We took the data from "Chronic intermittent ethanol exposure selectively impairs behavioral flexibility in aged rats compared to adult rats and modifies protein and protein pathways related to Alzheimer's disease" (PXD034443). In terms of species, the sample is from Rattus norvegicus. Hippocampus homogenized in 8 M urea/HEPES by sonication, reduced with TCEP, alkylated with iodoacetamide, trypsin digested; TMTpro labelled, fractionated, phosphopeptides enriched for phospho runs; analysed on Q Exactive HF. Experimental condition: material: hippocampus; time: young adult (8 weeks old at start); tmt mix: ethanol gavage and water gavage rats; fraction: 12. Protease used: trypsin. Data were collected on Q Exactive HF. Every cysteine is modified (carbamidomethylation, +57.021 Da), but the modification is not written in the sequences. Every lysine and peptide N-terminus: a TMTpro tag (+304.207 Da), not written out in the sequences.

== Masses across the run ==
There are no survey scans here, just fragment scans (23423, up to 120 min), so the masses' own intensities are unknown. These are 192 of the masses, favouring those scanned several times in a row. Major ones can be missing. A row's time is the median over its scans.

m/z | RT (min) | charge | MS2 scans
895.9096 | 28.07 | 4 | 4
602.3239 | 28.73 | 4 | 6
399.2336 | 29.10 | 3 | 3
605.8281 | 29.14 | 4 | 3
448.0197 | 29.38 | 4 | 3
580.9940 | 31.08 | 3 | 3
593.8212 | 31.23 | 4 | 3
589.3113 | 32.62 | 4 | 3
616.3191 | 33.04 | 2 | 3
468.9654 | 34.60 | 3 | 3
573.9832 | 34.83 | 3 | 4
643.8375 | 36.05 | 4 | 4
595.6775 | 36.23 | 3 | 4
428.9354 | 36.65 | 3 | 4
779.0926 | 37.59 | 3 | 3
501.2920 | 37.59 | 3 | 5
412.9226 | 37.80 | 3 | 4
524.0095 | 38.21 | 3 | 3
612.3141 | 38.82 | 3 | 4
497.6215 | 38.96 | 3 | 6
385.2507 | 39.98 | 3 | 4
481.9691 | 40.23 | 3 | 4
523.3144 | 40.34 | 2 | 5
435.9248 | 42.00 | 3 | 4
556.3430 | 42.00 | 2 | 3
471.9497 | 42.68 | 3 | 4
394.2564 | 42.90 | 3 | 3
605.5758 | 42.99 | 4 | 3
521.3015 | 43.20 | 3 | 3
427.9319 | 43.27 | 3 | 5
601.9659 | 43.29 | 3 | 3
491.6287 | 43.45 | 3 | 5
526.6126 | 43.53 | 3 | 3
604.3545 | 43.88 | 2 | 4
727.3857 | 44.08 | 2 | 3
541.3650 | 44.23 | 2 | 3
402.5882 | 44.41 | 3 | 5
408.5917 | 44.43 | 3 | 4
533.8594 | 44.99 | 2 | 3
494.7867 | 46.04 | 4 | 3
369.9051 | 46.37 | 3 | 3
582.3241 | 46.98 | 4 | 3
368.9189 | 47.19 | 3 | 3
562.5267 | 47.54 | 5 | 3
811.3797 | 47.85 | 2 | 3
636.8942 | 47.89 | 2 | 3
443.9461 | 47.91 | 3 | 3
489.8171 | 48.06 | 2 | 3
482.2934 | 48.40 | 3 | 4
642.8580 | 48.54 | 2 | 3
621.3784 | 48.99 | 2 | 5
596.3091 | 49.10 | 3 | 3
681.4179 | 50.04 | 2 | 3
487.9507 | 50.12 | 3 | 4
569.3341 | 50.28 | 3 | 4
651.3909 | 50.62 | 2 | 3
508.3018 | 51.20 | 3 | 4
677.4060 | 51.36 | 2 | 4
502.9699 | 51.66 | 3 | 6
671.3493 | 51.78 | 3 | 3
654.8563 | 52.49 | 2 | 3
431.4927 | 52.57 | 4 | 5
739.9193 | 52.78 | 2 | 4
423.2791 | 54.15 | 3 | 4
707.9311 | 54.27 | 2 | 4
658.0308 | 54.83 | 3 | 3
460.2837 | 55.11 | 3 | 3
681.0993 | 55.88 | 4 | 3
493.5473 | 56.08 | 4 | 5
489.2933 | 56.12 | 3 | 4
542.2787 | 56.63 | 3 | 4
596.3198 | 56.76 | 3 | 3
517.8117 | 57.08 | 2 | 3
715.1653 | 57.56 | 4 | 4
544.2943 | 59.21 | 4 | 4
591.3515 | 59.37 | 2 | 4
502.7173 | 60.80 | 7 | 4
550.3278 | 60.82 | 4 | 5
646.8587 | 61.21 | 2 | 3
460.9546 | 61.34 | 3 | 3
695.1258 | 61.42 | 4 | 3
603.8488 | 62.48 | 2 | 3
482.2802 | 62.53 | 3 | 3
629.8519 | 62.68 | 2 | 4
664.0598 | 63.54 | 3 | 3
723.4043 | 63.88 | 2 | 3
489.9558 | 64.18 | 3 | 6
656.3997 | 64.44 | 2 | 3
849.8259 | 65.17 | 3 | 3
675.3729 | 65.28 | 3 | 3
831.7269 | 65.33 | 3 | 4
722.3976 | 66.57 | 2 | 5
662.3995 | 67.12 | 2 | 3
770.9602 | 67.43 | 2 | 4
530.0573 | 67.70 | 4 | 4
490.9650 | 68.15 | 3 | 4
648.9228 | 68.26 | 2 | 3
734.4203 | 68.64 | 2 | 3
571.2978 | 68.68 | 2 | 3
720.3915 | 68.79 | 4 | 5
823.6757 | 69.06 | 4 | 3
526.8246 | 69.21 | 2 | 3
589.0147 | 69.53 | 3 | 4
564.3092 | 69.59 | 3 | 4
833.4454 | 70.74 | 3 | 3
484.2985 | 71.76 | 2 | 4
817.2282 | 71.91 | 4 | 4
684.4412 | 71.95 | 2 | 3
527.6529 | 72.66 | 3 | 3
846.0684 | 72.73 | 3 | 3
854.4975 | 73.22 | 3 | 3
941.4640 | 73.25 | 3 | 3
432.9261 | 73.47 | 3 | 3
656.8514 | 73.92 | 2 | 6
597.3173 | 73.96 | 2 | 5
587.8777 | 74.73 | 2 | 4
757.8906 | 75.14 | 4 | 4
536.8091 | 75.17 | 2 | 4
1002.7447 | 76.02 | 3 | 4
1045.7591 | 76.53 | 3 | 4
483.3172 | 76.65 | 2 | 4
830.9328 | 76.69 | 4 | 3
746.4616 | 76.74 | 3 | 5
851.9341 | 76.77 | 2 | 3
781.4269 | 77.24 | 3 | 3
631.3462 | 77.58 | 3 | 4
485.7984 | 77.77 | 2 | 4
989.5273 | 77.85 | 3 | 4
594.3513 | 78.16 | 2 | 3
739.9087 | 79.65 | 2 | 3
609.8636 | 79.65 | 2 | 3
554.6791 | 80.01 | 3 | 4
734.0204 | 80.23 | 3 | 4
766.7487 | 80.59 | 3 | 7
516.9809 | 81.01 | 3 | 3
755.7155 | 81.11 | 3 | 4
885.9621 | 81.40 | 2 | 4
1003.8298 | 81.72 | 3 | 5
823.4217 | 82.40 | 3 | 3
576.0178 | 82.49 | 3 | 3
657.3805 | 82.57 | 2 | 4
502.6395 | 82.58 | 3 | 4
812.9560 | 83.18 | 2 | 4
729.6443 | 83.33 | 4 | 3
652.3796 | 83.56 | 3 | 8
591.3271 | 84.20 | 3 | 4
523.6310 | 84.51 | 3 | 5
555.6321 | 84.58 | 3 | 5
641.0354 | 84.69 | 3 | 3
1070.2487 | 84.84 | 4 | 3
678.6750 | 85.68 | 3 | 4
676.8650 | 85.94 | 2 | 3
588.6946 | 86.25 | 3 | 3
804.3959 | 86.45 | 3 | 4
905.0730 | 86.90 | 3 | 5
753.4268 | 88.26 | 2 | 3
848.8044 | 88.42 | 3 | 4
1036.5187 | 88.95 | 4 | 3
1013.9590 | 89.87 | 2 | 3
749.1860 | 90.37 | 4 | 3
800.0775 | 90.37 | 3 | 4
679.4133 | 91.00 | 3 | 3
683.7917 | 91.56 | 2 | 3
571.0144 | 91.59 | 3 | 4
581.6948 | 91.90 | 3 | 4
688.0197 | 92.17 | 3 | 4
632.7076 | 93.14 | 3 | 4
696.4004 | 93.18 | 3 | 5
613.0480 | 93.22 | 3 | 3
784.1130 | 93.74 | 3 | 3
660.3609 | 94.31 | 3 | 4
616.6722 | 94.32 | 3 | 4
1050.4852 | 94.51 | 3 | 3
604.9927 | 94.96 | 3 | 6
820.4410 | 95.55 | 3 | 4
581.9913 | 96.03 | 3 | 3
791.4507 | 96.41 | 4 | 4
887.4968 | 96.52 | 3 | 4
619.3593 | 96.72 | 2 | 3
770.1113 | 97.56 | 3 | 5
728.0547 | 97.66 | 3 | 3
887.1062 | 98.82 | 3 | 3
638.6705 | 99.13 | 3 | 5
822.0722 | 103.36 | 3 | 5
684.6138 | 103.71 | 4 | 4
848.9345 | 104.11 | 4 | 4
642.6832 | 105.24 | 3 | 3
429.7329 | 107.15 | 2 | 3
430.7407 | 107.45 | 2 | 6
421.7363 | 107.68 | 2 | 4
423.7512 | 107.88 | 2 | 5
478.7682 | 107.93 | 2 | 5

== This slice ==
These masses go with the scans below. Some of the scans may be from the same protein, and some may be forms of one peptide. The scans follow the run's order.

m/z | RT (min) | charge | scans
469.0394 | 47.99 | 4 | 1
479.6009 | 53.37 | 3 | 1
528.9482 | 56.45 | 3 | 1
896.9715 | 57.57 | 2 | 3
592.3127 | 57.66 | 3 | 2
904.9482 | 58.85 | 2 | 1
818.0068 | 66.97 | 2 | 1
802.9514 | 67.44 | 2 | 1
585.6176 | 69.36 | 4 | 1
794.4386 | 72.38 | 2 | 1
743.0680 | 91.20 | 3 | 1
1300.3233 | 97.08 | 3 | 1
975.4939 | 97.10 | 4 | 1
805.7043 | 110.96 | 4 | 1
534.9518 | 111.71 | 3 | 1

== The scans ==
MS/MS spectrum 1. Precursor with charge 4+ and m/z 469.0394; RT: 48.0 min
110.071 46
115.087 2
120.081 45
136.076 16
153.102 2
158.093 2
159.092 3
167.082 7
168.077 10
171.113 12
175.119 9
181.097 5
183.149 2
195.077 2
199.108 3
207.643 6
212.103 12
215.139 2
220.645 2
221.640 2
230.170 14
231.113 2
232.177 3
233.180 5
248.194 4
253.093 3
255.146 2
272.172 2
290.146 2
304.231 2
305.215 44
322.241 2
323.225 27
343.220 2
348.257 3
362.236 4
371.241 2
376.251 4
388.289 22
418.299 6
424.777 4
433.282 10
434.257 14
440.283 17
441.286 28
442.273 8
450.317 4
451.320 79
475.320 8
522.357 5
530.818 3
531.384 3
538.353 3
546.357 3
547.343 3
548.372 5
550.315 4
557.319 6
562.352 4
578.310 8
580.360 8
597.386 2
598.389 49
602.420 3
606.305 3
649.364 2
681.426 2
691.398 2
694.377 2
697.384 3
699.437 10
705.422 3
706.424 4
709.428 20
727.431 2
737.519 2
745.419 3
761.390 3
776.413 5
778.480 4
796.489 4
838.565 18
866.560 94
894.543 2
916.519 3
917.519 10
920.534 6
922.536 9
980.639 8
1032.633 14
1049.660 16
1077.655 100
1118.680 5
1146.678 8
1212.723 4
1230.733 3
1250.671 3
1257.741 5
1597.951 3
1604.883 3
Hits: {"EKPNPTFK": 0.99}
Protein: Phosphatidylinositol 4-phosphate 5-kinase type-1 beta (Pip5k1b, Q5CZZ9)
Labelled peaks:
- y1, 451.320
- y2, 598.389
- y3, 699.437
- y4, 796.489
- b1, 434.257
- b2, 866.560
- b4, 1077.655
- y3-18, 681.426
- y4-18, 778.480
- b2-18(2+), 424.777
- b4-17(2+), 530.818
- b6-18, 1257.741
- a2, 838.565
- a4, 1049.660
- internal PT-28, 171.113
- internal PT-18, 181.097
- internal PT, 199.108
- internal PN, 212.103
- Imm-F, 120.081
- cleaved tag, 305.215

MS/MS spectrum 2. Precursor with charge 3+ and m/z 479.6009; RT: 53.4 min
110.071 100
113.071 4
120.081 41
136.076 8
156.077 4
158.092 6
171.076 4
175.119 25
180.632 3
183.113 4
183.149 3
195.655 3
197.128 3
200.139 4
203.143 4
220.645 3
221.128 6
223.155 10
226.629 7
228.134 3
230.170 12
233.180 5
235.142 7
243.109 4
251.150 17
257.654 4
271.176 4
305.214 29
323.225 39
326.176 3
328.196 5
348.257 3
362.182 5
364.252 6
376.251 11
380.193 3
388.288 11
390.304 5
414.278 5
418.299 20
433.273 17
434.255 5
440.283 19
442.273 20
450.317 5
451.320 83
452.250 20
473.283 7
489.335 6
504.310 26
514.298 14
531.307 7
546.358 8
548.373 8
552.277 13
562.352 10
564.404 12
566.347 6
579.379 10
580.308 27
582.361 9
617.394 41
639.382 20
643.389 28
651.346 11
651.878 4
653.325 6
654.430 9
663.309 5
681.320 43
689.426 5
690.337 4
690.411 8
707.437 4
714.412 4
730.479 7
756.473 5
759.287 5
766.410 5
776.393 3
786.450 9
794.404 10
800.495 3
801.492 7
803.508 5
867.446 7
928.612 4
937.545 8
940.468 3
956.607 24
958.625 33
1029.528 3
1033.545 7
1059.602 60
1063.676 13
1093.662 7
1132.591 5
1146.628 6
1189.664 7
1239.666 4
Hits: {"M[Oxidation]QAFGMK": 0.99}
Protein: D-3-phosphoglycerate dehydrogenase (Phgdh, O08651)
Labelled peaks:
- y1, 451.320
- y2, 582.361
- y3, 639.382
- y4, 786.450
- b1, 452.250
- b2, 580.308
- b3, 651.346
- Imm-F, 120.081
- cleaved tag, 305.214

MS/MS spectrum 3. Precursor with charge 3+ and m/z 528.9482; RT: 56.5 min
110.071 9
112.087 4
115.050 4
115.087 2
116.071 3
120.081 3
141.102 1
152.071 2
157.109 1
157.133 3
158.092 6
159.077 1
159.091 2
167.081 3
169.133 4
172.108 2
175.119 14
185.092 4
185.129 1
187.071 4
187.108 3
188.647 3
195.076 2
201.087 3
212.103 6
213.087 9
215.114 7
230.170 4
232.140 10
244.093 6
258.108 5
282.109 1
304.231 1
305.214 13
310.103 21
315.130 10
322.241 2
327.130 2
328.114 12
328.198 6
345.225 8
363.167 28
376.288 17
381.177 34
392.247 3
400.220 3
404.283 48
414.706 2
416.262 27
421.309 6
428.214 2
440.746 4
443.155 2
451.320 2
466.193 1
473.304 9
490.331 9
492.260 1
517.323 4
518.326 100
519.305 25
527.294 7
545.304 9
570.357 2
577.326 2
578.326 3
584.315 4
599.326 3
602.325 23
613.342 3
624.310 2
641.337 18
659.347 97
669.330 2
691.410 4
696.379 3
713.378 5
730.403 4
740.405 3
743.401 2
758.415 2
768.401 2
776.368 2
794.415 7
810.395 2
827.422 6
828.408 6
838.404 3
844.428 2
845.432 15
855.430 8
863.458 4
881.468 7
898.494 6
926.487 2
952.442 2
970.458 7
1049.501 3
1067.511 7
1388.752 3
Hits: {"VNPDD[Dehydrated]VGGEALGR": 0.85, "something else": 0.15}
Protein: Hemoglobin subunit beta-1 (Hbb, P02091) (or a close relative)
Labelled peaks:
- y1, 175.119
- y2, 232.140
- y3, 345.225
- y4, 416.262
- y5, 545.304
- y6, 602.325
- y7, 659.347
- y8, 758.415
- y9, 855.430
- y10, 970.458
- y11, 1067.511
- b1, 404.283
- b2, 518.326
- b4, 730.403
- b5, 827.422
- b6, 926.487
- y1-18, 157.109
- y1-17, 158.092
- y2-17, 215.114
- y3-17, 328.198
- y5-18, 527.294
- y6-18, 584.315
- y7-18, 641.337
- y8-18, 740.405
- y9-17, 838.404
- y10-18, 952.442
- y11-18, 1049.501
- b4-17, 713.378
- b5-17, 810.395
- a1, 376.288
- a2, 490.331
- a6, 898.494
- internal GG, 115.050
- internal AL-28, 157.133
- internal GE-28, 159.077
- internal PD-28, 185.092
- internal AL, 185.129
- internal GE, 187.071
- internal EA, 201.087
- internal NP, 212.103
- internal PD, 213.087
- internal GGE, 244.093
- internal GEA, 258.108
- internal PDD[Dehydrated], 310.103
- internal GGEA, 315.130
- internal NPD, 327.130
- internal PDD[Dehydrated]VG, 466.193
- Imm-R-17, 112.087
- cleaved tag, 305.214

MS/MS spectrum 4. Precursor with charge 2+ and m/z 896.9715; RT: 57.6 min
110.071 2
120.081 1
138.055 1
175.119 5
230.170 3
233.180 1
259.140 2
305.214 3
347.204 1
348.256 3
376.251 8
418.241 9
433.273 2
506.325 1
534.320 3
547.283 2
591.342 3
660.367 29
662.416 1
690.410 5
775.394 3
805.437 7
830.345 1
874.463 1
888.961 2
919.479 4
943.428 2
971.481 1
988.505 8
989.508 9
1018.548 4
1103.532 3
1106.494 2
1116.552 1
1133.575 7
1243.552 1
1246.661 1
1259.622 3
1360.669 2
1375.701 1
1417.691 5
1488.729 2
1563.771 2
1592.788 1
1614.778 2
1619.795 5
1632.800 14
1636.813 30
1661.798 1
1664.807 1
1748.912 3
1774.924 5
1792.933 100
Hits: {"AGTGVDNVDLEAATR": 0.99}
Protein: D-3-phosphoglycerate dehydrogenase (Phgdh, O08651)
Labelled peaks:
- y1, 175.119
- y3, 347.204
- y4, 418.241
- y5, 547.283
- y6, 660.367
- y7, 775.394
- y8, 874.463
- y9, 988.505
- y10, 1103.532
- y12, 1259.622
- y13, 1360.669
- y14, 1417.691
- b1, 376.251
- b2, 433.273
- b3, 534.320
- b4, 591.342
- b5, 690.410
- b6, 805.437
- b7, 919.479
- b8, 1018.548
- b9, 1133.575
- b10, 1246.661
- b11, 1375.701
- y2-17, 259.140
- y9-17, 971.481
- b9-17, 1116.552
- a1, 348.256
- a3, 506.325
- a5, 662.416
- p, 1792.933
- cleaved tag, 305.214
- y9+i, 989.508

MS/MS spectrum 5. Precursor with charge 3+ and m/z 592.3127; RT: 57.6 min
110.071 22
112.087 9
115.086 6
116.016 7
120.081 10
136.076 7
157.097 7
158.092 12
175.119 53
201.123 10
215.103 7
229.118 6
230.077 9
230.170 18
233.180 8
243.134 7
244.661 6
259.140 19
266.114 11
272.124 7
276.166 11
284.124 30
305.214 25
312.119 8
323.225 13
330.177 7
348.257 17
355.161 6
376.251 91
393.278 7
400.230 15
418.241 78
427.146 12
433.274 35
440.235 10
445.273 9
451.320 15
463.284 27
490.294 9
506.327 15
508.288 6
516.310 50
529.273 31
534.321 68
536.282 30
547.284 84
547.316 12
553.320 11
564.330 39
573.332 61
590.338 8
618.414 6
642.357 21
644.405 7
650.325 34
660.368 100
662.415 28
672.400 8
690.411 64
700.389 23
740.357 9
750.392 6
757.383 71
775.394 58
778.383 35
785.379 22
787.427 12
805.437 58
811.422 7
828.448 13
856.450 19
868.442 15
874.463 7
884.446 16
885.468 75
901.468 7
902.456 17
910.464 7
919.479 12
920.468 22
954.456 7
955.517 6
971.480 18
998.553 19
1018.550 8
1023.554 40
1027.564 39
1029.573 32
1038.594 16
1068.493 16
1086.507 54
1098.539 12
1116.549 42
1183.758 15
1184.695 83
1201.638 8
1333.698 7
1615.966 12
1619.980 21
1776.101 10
Against scan 4, the neutral mass is about 18.01 Da lighter. Shared peaks include scan 4's b5, b6, b7, b8, y1, y4, y5 and y6. Moved by the same mass: that scan's y7 to 757.383, y8 to 856.450.
Hits: {"AGTGVDNVD[Dehydrated]LEAATR": 0.85, "something else": 0.15}
Protein: D-3-phosphoglycerate dehydrogenase (Phgdh, O08651)
Labelled peaks:
- y1, 175.119
- y2, 276.166
- y4, 418.241
- y5, 547.284
- y6, 660.368
- y7, 757.383
- y8, 856.450
- b1, 376.251
- b2, 433.274
- b3, 534.321
- b5, 690.411
- b6, 805.437
- b7, 919.479
- b8, 1018.550
- y1-17, 158.092
- y2-17, 259.140
- y3-17, 330.177
- y4-18, 400.230
- y5-18, 529.273
- y6-18, 642.357
- y7-17, 740.357
- y10-17, 1068.493
- b3-18, 516.310
- b4-18, 573.332
- b5-18, 672.400
- b6-18, 787.427
- b7-18, 901.468
- b7-17, 902.456
- b9-17, 1098.539
- a1, 348.257
- a3, 506.327
- a5, 662.415
- internal GV, 157.097
- internal VD, 215.103
- internal DN, 230.077
- internal LE, 243.134
- internal GVD, 272.124
- Imm-R-17, 112.087
- cleaved tag, 305.214

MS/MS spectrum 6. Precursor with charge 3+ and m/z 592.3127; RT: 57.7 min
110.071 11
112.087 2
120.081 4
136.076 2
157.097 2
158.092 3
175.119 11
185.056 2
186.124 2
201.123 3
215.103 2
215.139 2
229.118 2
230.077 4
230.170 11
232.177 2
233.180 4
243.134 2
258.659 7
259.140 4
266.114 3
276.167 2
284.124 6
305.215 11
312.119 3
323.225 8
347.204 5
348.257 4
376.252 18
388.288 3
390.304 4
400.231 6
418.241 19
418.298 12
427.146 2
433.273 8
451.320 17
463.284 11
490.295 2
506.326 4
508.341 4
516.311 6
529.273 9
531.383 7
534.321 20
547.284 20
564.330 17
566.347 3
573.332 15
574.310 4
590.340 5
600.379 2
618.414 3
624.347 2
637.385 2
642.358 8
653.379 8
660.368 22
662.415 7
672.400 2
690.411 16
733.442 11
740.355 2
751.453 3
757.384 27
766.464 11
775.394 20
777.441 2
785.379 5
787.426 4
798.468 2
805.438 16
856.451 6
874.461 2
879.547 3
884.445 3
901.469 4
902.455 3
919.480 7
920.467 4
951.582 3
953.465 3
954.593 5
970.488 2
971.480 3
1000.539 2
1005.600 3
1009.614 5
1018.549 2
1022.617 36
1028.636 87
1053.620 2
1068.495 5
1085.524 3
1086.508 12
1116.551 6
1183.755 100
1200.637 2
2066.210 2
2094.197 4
Same precursor as scan 5 and at about the same time. The peaks in common include scan 5's b8, y1, y2, y4, y5, y6, y7 and y8.
Hits: {"AGTGVDNVD[Dehydrated]LEAATR": 0.85, "something else": 0.15}
Protein: D-3-phosphoglycerate dehydrogenase (Phgdh, O08651)
Labelled peaks:
- y1, 175.119
- y2, 276.167
- y3, 347.204
- y4, 418.241
- y5, 547.284
- y6, 660.368
- y7, 757.384
- y8, 856.451
- y9, 970.488
- y10, 1085.524
- b1, 376.252
- b2, 433.273
- b3, 534.321
- b5, 690.411
- b6, 805.438
- b7, 919.480
- b8, 1018.549
- y1-17, 158.092
- y2-17, 259.140
- y4-18, 400.231
- y5-18, 529.273
- y6-18, 642.358
- y7-17, 740.355
- y9-17, 953.465
- y10-17, 1068.495
- b3-18, 516.311
- b4-18, 573.332
- b5-18, 672.400
- b6-18, 787.426
- b7-18, 901.469
- b7-17, 902.455
- b8-18, 1000.539
- a1, 348.257
- a3, 506.326
- a5, 662.415
- a6, 777.441
- Imm-R-17, 112.087
- cleaved tag, 305.215

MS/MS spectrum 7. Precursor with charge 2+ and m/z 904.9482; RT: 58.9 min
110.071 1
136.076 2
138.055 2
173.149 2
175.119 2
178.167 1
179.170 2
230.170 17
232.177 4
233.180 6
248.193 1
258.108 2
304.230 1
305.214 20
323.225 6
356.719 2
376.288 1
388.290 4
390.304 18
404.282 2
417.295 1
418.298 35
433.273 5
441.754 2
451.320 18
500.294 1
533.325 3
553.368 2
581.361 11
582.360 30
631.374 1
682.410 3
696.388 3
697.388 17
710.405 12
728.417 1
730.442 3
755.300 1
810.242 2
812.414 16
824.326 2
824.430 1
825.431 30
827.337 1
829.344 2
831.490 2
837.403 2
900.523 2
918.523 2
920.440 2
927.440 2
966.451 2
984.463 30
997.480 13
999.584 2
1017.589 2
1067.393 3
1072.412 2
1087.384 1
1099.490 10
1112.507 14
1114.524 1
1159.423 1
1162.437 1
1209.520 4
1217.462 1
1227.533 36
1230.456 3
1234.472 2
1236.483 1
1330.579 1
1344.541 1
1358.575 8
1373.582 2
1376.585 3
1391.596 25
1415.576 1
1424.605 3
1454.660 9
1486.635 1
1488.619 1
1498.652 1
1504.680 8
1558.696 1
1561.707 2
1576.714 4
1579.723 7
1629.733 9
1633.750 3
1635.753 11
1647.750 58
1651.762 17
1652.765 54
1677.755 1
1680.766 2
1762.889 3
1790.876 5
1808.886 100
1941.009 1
Hits: {"IYEDGDDDMK": 0.99}
Protein: Calcyclin-binding protein (Cacybp, Q6AYK6)
Labelled peaks:
- y1, 451.320
- y2, 582.360
- y3, 697.388
- y4, 812.414
- y5, 927.440
- y6, 984.463
- y7, 1099.490
- y9, 1391.596
- b1, 418.298
- b2, 581.361
- b3, 710.405
- b4, 825.431
- b6, 997.480
- b7, 1112.507
- b8, 1227.533
- b9, 1358.575
- y6-18, 966.451
- y9-18, 1373.582
- b8-18, 1209.520
- a1, 390.304
- a2, 553.368
- a3, 682.410
- a9, 1330.579
- p, 1808.886
- Imm-Y, 136.076
- cleaved tag, 305.214

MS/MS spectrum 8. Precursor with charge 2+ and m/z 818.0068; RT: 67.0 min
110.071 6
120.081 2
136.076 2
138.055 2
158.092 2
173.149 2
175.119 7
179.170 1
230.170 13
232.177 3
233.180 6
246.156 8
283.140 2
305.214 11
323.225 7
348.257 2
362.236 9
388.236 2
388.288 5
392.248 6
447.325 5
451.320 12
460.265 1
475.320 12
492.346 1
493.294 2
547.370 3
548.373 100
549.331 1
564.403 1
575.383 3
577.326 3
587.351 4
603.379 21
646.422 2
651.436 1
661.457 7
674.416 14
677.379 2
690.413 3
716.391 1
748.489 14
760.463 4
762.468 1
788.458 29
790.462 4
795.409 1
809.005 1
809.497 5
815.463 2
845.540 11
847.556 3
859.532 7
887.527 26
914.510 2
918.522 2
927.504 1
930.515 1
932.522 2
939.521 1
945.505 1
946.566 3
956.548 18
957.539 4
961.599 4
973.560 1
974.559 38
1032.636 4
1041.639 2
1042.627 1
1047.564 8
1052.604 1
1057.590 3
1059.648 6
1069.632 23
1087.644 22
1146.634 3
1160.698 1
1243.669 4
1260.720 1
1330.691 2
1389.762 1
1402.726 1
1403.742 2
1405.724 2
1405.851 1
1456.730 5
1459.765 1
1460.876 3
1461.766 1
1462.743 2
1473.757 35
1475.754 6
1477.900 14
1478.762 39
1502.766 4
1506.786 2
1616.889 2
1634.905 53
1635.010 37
Hits: {"GLQANVSIPK": 0.99}
Protein: Bridge-like lipid transfer protein family member 1 (Bltp1, F1LVK0)
Labelled peaks:
- y1, 451.320
- y2, 548.373
- y3, 661.457
- y4, 748.489
- y5, 847.556
- y6, 961.599
- y7, 1032.636
- y8, 1160.698
- b1, 362.236
- b2, 475.320
- b3, 603.379
- b4, 674.416
- b5, 788.458
- b6, 887.527
- b7, 974.559
- b8, 1087.644
- b7-18, 956.548
- b7-17, 957.539
- b8-18, 1069.632
- a2, 447.325
- a3, 575.383
- a4, 646.422
- a5, 760.463
- a6, 859.532
- a7, 946.566
- a8, 1059.648
- p-18(2+), 809.005
- p-17(2+), 809.497
- p, 1635.010
- cleaved tag, 305.214

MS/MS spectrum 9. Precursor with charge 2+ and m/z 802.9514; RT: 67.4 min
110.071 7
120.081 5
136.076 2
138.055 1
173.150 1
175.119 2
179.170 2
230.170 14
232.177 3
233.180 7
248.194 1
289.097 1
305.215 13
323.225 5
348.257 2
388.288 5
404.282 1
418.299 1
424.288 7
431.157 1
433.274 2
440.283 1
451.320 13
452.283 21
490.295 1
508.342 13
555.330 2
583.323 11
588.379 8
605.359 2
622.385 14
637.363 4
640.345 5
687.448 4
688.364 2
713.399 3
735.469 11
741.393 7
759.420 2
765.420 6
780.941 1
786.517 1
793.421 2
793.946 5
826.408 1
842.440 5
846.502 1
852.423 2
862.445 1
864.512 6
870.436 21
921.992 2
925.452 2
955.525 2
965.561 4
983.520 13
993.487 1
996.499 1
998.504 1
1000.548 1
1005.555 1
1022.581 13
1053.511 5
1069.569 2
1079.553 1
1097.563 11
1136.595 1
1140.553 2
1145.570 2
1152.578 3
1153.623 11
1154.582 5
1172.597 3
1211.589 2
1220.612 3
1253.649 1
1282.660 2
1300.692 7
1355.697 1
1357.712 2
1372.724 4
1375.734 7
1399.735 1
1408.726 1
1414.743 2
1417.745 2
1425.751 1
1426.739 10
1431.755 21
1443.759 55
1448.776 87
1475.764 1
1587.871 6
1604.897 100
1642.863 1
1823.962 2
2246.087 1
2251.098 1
Hits: {"FMGTELNGK": 0.99}
Protein: D-3-phosphoglycerate dehydrogenase (Phgdh, O08651)
Labelled peaks:
- y1, 451.320
- y2, 508.342
- y3, 622.385
- y4, 735.469
- y5, 864.512
- y6, 965.561
- y7, 1022.581
- y8, 1153.623
- b1, 452.283
- b2, 583.323
- b3, 640.345
- b4, 741.393
- b5, 870.436
- b6, 983.520
- b7, 1097.563
- b8, 1154.582
- y3-17, 605.359
- y5-18, 846.502
- y7-17, 1005.555
- b5-18, 852.423
- b7-18, 1079.553
- a1, 424.288
- a2, 555.330
- a4, 713.399
- a5, 842.440
- a6, 955.525
- a7, 1069.569
- p-18(2+), 793.946
- p, 1604.897
- Imm-F, 120.081
- cleaved tag, 305.215

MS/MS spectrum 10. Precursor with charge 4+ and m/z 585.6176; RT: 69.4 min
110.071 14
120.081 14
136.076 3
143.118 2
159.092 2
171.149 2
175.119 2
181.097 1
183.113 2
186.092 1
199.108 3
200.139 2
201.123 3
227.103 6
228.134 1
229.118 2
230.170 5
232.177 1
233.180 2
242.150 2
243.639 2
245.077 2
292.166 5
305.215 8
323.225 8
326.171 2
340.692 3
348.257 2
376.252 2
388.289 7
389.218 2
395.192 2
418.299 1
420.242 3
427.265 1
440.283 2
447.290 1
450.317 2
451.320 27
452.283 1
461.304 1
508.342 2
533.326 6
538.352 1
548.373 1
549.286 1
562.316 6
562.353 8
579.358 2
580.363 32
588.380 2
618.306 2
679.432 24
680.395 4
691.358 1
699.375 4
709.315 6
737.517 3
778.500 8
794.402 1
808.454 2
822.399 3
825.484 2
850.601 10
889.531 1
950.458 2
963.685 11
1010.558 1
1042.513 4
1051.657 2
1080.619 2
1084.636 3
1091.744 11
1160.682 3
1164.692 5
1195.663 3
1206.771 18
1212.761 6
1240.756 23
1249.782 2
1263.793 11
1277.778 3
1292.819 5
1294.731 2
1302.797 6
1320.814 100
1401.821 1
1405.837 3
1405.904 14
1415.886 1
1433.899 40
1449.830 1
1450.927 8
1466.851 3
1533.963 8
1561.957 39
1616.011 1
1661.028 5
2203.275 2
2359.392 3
Hits: {"KILQDGGLQVVEK": 0.99}
Protein: D-3-phosphoglycerate dehydrogenase (Phgdh, O08651)
Labelled peaks:
- y1, 451.320
- y2, 580.363
- y3, 679.432
- y4, 778.500
- b1, 737.517
- b2, 850.601
- b3, 963.685
- b4, 1091.744
- b5, 1206.771
- b6, 1263.793
- b7, 1320.814
- b8, 1433.899
- b9, 1561.957
- b10, 1661.028
- y2-18, 562.353
- y5-17, 889.531
- b7-18, 1302.797
- b8-18, 1415.886
- a7, 1292.819
- a8, 1405.904
- a9, 1533.963
- internal QV-28, 200.139
- internal VE-28, 201.123
- internal QV, 228.134
- internal VE, 229.118
- internal LQ, 242.150
- cleaved tag, 305.215

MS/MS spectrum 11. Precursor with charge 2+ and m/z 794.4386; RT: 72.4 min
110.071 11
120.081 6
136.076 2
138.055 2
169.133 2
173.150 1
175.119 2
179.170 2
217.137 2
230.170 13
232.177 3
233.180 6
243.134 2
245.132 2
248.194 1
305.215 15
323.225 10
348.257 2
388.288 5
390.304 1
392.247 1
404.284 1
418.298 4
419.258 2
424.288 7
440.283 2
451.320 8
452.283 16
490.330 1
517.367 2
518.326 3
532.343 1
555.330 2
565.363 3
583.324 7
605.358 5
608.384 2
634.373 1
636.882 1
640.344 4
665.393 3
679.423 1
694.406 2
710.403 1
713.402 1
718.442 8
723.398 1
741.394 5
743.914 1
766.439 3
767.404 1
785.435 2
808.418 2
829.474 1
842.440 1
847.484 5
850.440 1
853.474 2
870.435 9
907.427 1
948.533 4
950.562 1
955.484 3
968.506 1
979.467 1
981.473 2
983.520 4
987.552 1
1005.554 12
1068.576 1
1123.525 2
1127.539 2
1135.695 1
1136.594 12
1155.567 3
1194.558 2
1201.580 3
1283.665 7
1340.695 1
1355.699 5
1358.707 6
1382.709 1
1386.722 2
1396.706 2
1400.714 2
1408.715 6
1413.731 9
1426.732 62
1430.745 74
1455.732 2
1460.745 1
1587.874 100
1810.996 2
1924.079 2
Compared with scan 9, the neutral mass is about 17.03 Da lighter. The peaks in common include scan 9's b1, b2, b3, b4, b5, b6 and y1. Shifted by that mass: that scan's y3 to 605.358, y4 to 718.442, y5 to 847.484, y6 to 948.533, y7 to 1005.554.
Hits: {"FMGTELN[Ammonia-loss]GK": 0.75, "something else": 0.25}
Protein: D-3-phosphoglycerate dehydrogenase (Phgdh, O08651), if the peptide is right
Labelled peaks:
- y1, 451.320
- y3, 605.358
- y4, 718.442
- y5, 847.484
- y6, 948.533
- y7, 1005.554
- y8, 1136.594
- b1, 452.283
- b2, 583.324
- b3, 640.344
- b4, 741.394
- b5, 870.435
- b6, 983.520
- y2-18, 490.330
- y5-18, 829.474
- y7-18, 987.552
- a1, 424.288
- a2, 555.330
- a4, 713.402
- a5, 842.440
- p-18(2+), 785.435
- p, 1587.874
- Imm-F, 120.081
- cleaved tag, 305.215

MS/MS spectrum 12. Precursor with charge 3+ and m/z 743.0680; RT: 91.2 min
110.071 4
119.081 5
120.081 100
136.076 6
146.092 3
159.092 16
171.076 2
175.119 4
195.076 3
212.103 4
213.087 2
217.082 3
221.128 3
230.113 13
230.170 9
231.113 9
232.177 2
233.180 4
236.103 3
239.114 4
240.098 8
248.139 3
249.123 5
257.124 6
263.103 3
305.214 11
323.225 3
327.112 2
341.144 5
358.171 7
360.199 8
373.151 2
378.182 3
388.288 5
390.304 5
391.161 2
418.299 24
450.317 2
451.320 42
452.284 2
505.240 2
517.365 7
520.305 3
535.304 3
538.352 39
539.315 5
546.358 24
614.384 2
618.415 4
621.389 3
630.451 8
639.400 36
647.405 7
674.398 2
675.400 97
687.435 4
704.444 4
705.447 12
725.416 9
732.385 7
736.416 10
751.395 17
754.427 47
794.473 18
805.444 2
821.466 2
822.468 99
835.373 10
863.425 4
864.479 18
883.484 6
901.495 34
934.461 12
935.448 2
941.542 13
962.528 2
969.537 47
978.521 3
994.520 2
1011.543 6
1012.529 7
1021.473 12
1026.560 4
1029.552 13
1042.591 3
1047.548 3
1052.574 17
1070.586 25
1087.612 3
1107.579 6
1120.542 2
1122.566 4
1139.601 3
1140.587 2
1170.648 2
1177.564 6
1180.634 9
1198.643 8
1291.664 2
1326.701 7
Hits: {"LQEFFTQQFDTSK": 0.99}
Protein: Bridge-like lipid transfer protein family member 1 (Bltp1, F1LVK0)
Labelled peaks:
- y1, 451.320
- y2, 538.352
- y3, 639.400
- y4, 754.427
- y5, 901.495
- y6, 1029.552
- b1, 418.299
- b2, 546.358
- b3, 675.400
- b4, 822.468
- b5, 969.537
- b6, 1070.586
- b7, 1198.643
- b8, 1326.701
- y3-18, 621.389
- y4-18, 736.416
- y5-18, 883.484
- y6-18, 1011.543
- y6-17, 1012.529
- y7-18, 1139.601
- y7-17, 1140.587
- b4-17, 805.444
- b6-18, 1052.574
- b7-18, 1180.634
- a1, 390.304
- a3, 647.405
- a4, 794.473
- a5, 941.542
- a6, 1042.591
- a7, 1170.648
- internal TQ-18, 212.103
- internal DT, 217.082
- internal FT-28, 221.128
- internal TQ, 230.113
- internal FT-18, 231.113
- internal FT, 249.123
- internal QQ, 257.124
- internal FD, 263.103
- internal TQQ, 358.171
- internal QFD, 391.161
- internal FTQQ, 505.240
- Imm-F, 120.081
- cleaved tag, 305.214
Probably mixed in: FSPDLWGVSVCTVDGQR, charge 3, m/z 743.04; its peaks: y1 175.119, y3 360.199, b2 539.315, b4 751.395, y7 835.373, b5 864.479, y9 1021.473, b7 1107.579, y10 1120.542, y11 1177.564

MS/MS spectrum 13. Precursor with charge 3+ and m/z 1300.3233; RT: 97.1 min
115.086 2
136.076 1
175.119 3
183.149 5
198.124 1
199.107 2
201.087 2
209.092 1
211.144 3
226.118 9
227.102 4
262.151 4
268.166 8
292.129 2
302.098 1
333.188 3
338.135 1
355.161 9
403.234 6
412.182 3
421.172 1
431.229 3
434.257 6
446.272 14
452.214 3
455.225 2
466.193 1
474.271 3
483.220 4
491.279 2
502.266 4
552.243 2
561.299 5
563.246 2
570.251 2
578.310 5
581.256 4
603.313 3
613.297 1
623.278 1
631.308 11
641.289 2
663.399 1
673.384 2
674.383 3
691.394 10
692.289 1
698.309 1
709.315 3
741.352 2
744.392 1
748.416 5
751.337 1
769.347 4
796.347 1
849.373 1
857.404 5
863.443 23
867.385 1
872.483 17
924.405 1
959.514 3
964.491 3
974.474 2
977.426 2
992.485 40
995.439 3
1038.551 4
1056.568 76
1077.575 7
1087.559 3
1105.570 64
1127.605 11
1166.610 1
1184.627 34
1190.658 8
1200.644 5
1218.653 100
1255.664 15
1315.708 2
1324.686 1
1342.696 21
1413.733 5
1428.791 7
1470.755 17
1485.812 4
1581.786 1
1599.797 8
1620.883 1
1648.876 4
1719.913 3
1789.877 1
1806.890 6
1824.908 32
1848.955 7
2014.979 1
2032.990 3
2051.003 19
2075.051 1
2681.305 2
Hits: {"EGSLGDELLPLGYAEPEPQEGASAGAPSPTLDLASR": 0.99}
Protein: Potassium channel tetramerization domain containing 12 (Kctd12, A0A8I5Y7I2)
Labelled peaks:
- y1, 175.119
- y2, 262.151
- y3, 333.188
- y4, 446.272
- y5, 561.299
- y6, 674.383
- y8, 872.483
- y9, 959.514
- y10, 1056.568
- y11, 1127.605
- y12, 1184.627
- y13, 1255.664
- y14, 1342.696
- y15, 1413.733
- y16, 1470.755
- y17, 1599.797
- y19, 1824.908
- y21, 2051.003
- y27, 2681.305
- b1, 434.257
- b2, 491.279
- b3, 578.310
- b4, 691.394
- b5, 748.416
- b6, 863.443
- b7, 992.485
- b8, 1105.570
- b9, 1218.653
- b10, 1315.708
- b11, 1428.791
- b12, 1485.812
- b13, 1648.876
- b14, 1719.913
- b15, 1848.955
- b17, 2075.051
- y10-18, 1038.551
- y12-18, 1166.610
- y14-18, 1324.686
- y17-18, 1581.786
- y19-18, 1806.890
- y21-18, 2032.990
- b4-18, 673.384
- b7-18, 974.474
- b8-18, 1087.559
- b9-18, 1200.644
- a4, 663.399
- a7, 964.491
- a8, 1077.575
- a9, 1190.658
- a13, 1620.883
- internal LP-28, 183.149
- internal PQ-28, 198.124
- internal PT, 199.107
- internal AE, 201.087
- internal EP-18, 209.092
- internal LP, 211.144
- internal PQ, 226.118
- internal EP, 227.102
- internal PLG, 268.166
- internal GYA, 292.129
- internal GDE, 302.098
- internal EPQ, 355.161
- internal PQEG, 412.182
- internal GYAE, 421.172
- internal PLGY, 431.229
- internal PEPQ, 452.214
- internal PQEGA, 483.220
- internal PLGYA, 502.266
- internal PQEGAS, 570.251
- internal PEPQE, 581.256
- internal PLGYAE, 631.308
- Imm-Y, 136.076

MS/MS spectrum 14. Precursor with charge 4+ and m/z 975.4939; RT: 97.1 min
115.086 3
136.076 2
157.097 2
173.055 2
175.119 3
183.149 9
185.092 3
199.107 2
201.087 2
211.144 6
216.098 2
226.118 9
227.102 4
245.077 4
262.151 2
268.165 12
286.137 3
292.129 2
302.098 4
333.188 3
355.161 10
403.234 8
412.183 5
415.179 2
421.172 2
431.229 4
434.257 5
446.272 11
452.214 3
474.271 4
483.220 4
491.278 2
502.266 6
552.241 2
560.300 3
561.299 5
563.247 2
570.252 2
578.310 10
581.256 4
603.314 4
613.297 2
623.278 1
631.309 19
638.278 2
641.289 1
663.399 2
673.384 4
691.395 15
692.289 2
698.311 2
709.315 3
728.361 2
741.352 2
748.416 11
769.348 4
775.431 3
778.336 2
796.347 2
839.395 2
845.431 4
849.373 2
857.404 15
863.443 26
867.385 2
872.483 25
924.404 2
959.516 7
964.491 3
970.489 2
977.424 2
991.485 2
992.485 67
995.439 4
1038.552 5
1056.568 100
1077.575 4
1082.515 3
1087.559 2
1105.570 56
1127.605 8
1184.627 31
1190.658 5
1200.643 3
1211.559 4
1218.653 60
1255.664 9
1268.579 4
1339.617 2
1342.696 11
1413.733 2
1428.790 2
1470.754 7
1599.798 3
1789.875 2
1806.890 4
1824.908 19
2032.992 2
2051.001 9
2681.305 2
Same neutral mass as scan 13, at another charge and at about the same time. Recurring here: that scan's y13, y14, y15, y16, y17, y19, y21 and y27.
Hits: {"EGSLGDELLPLGYAEPEPQEGASAGAPSPTLDLASR": 0.99}
Protein: Potassium channel tetramerization domain containing 12 (Kctd12, A0A8I5Y7I2)
Labelled peaks:
- y1, 175.119
- y2, 262.151
- y3, 333.188
- y4, 446.272
- y5, 561.299
- y7, 775.431
- y8, 872.483
- y9, 959.516
- y10, 1056.568
- y11, 1127.605
- y12, 1184.627
- y13, 1255.664
- y14, 1342.696
- y15, 1413.733
- y16, 1470.754
- y17, 1599.798
- y19, 1824.908
- y21, 2051.001
- y27, 2681.305
- b1, 434.257
- b2, 491.278
- b3, 578.310
- b4, 691.395
- b5, 748.416
- b6, 863.443
- b7, 992.485
- b8, 1105.570
- b9, 1218.653
- b11, 1428.790
- y10-18, 1038.552
- y19-18, 1806.890
- y21-18, 2032.992
- b3-18, 560.300
- b4-18, 673.384
- b6-18, 845.431
- b8-18, 1087.559
- b9-18, 1200.643
- a4, 663.399
- a7, 964.491
- a8, 1077.575
- a9, 1190.658
- internal PS-28, 157.097
- internal GD, 173.055
- internal LP-28, 183.149
- internal PS, 185.092
- internal PT, 199.107
- internal AE, 201.087
- internal LP, 211.144
- internal GAS, 216.098
- internal PQ, 226.118
- internal EP, 227.102
- internal DE, 245.077
- internal PLG, 268.165
- internal GYA, 292.129
- internal GDE, 302.098
- internal EPQ, 355.161
- internal PQEG, 412.183
- internal LGDE, 415.179
- internal GYAE, 421.172
- internal PLGY, 431.229
- internal PEPQ, 452.214
- internal PQEGA, 483.220
- internal PLGYA, 502.266
- internal PQEGAS, 570.252
- internal PEPQE, 581.256
- internal PLGYAE, 631.309
- internal PEPQEG, 638.278
- Imm-Y, 136.076

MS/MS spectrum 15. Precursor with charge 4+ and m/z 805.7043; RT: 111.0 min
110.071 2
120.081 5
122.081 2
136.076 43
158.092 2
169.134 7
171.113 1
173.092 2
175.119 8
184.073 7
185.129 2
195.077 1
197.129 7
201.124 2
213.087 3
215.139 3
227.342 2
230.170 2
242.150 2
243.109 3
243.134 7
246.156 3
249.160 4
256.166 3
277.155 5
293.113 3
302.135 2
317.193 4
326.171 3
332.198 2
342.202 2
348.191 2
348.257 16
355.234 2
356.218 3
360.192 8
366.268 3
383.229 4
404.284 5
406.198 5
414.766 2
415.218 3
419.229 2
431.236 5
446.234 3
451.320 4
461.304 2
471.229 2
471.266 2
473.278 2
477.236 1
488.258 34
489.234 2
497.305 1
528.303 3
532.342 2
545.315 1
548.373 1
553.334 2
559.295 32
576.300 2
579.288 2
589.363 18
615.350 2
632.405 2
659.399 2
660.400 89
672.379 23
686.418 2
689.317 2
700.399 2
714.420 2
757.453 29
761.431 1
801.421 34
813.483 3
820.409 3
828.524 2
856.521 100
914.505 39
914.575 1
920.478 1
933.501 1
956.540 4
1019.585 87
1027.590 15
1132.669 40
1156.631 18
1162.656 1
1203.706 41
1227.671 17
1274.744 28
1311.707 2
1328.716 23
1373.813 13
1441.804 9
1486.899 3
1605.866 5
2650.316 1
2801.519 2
Hits: {"VGAGAPVYLAAVLEYLTAEILELAGNAAR": 0.99}
Protein: Histone H2A type 1-C (P0C169) (or a close relative)
Labelled peaks:
- y1, 175.119
- y2, 246.156
- y3, 317.193
- y4, 431.236
- y5, 488.258
- y6, 559.295
- y7, 672.379
- y8, 801.421
- y9, 914.505
- y10, 1027.590
- y11, 1156.631
- y12, 1227.671
- y13, 1328.716
- y14, 1441.804
- b1, 404.284
- b2, 461.304
- b3, 532.342
- b4, 589.363
- b5, 660.400
- b6, 757.453
- b7, 856.521
- b8, 1019.585
- b9, 1132.669
- b10, 1203.706
- b11, 1274.744
- b12, 1373.813
- b13, 1486.899
- y1-17, 158.092
- y5-17, 471.229
- a5, 632.405
- a7, 828.524
- internal PV-28, 169.134
- internal AV, 171.113
- internal TA, 173.092
- internal LA, 185.129
- internal PV, 197.129
- internal LT, 215.139
- internal AAV, 242.150
- internal AGN, 243.109
- internal LE, 243.134
- internal YL-28, 249.160
- internal LAA, 256.166
- internal YL, 277.155
- internal EY, 293.113
- internal TAE, 302.135
- internal VLE, 342.202
- internal YLA, 348.191
- internal LAAV, 355.234
- internal EIL, 356.218
- internal PVY, 360.192
- internal LEY, 406.198
- internal LTAE, 415.218
- internal YLAA, 419.229
- internal PVYL, 473.278
- internal PVYLAA, 615.350
- Imm-Y, 136.076

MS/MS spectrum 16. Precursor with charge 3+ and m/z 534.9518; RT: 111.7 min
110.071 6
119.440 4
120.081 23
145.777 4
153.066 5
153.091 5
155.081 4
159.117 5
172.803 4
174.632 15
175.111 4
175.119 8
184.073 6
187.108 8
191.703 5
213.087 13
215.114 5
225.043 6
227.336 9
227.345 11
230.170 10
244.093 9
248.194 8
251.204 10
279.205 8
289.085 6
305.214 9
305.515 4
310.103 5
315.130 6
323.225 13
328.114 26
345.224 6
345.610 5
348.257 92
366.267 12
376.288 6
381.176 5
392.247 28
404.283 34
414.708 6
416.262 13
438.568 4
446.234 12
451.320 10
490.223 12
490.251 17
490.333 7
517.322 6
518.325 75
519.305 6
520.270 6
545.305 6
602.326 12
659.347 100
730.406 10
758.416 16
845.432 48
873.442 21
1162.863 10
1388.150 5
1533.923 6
Compared with scan 3, the neutral mass is about 18.01 Da heavier. Shared peaks include that scan's b4, y1, y3, y4, y5, y6, y7 and y8. Shifted by that mass: that scan's b5 to 845.432, y9 to 873.442.
Hits: {"VNPDDVGGEALGR": 0.99}
Protein: Hemoglobin subunit beta-1 (Hbb, P02091) (or a close relative)
Labelled peaks:
- y1, 175.119
- y3, 345.224
- y4, 416.262
- y5, 545.305
- y6, 602.326
- y7, 659.347
- y8, 758.416
- y9, 873.442
- b1, 404.283
- b2, 518.325
- b4, 730.406
- b5, 845.432
- y2-17, 215.114
- a1, 376.288
- a2, 490.333
- internal PD, 213.087
- internal GGE, 244.093
- internal GGEA, 315.130
- internal PDD, 328.114
- cleaved tag, 305.214

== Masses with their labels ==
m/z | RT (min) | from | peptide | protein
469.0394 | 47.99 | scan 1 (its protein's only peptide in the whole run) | EKPNPTFK | Pip5k1b (rests on one peptide)
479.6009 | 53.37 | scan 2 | M[Oxidation]QAFGMK | Phgdh
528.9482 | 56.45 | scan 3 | VNPDD[Dehydrated]VGGEALGR | Hbb (or a close relative)
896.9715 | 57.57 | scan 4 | AGTGVDNVDLEAATR | Phgdh
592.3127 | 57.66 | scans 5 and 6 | AGTGVDNVD[Dehydrated]LEAATR | Phgdh
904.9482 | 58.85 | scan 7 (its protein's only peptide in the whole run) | IYEDGDDDMK | Cacybp (rests on one peptide)
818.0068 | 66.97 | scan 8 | GLQANVSIPK | Bltp1
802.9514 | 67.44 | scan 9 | FMGTELNGK | Phgdh
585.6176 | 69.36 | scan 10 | KILQDGGLQVVEK | Phgdh
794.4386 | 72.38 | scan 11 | FMGTELN[Ammonia-loss]GK (uncertain) | Phgdh, if the peptide is right
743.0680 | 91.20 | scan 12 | LQEFFTQQFDTSK | Bltp1
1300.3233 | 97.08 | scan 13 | EGSLGDELLPLGYAEPEPQEGASAGAPSPTLDLASR | Kctd12
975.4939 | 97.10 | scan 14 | EGSLGDELLPLGYAEPEPQEGASAGAPSPTLDLASR | Kctd12
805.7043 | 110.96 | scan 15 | VGAGAPVYLAAVLEYLTAEILELAGNAAR | Histone H2A type 1-C (P0C169) (or a close relative)
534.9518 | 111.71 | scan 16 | VNPDDVGGEALGR | Hbb (or a close relative)

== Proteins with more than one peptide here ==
- Scans 2, 4, 5, 6, 9 and 10: 4 peptides of D-3-phosphoglycerate dehydrogenase (Phgdh, O08651). These scans cover residues 21-33, 76-90, 138-146 and 164-170 of its 533 residues. Scan 11 may belong here too.
- Scans 8 and 12: 2 peptides of Bridge-like lipid transfer protein family member 1 (Bltp1, F1LVK0). These scans cover residues 1719-1728 and 4613-4625 of its 5042 residues.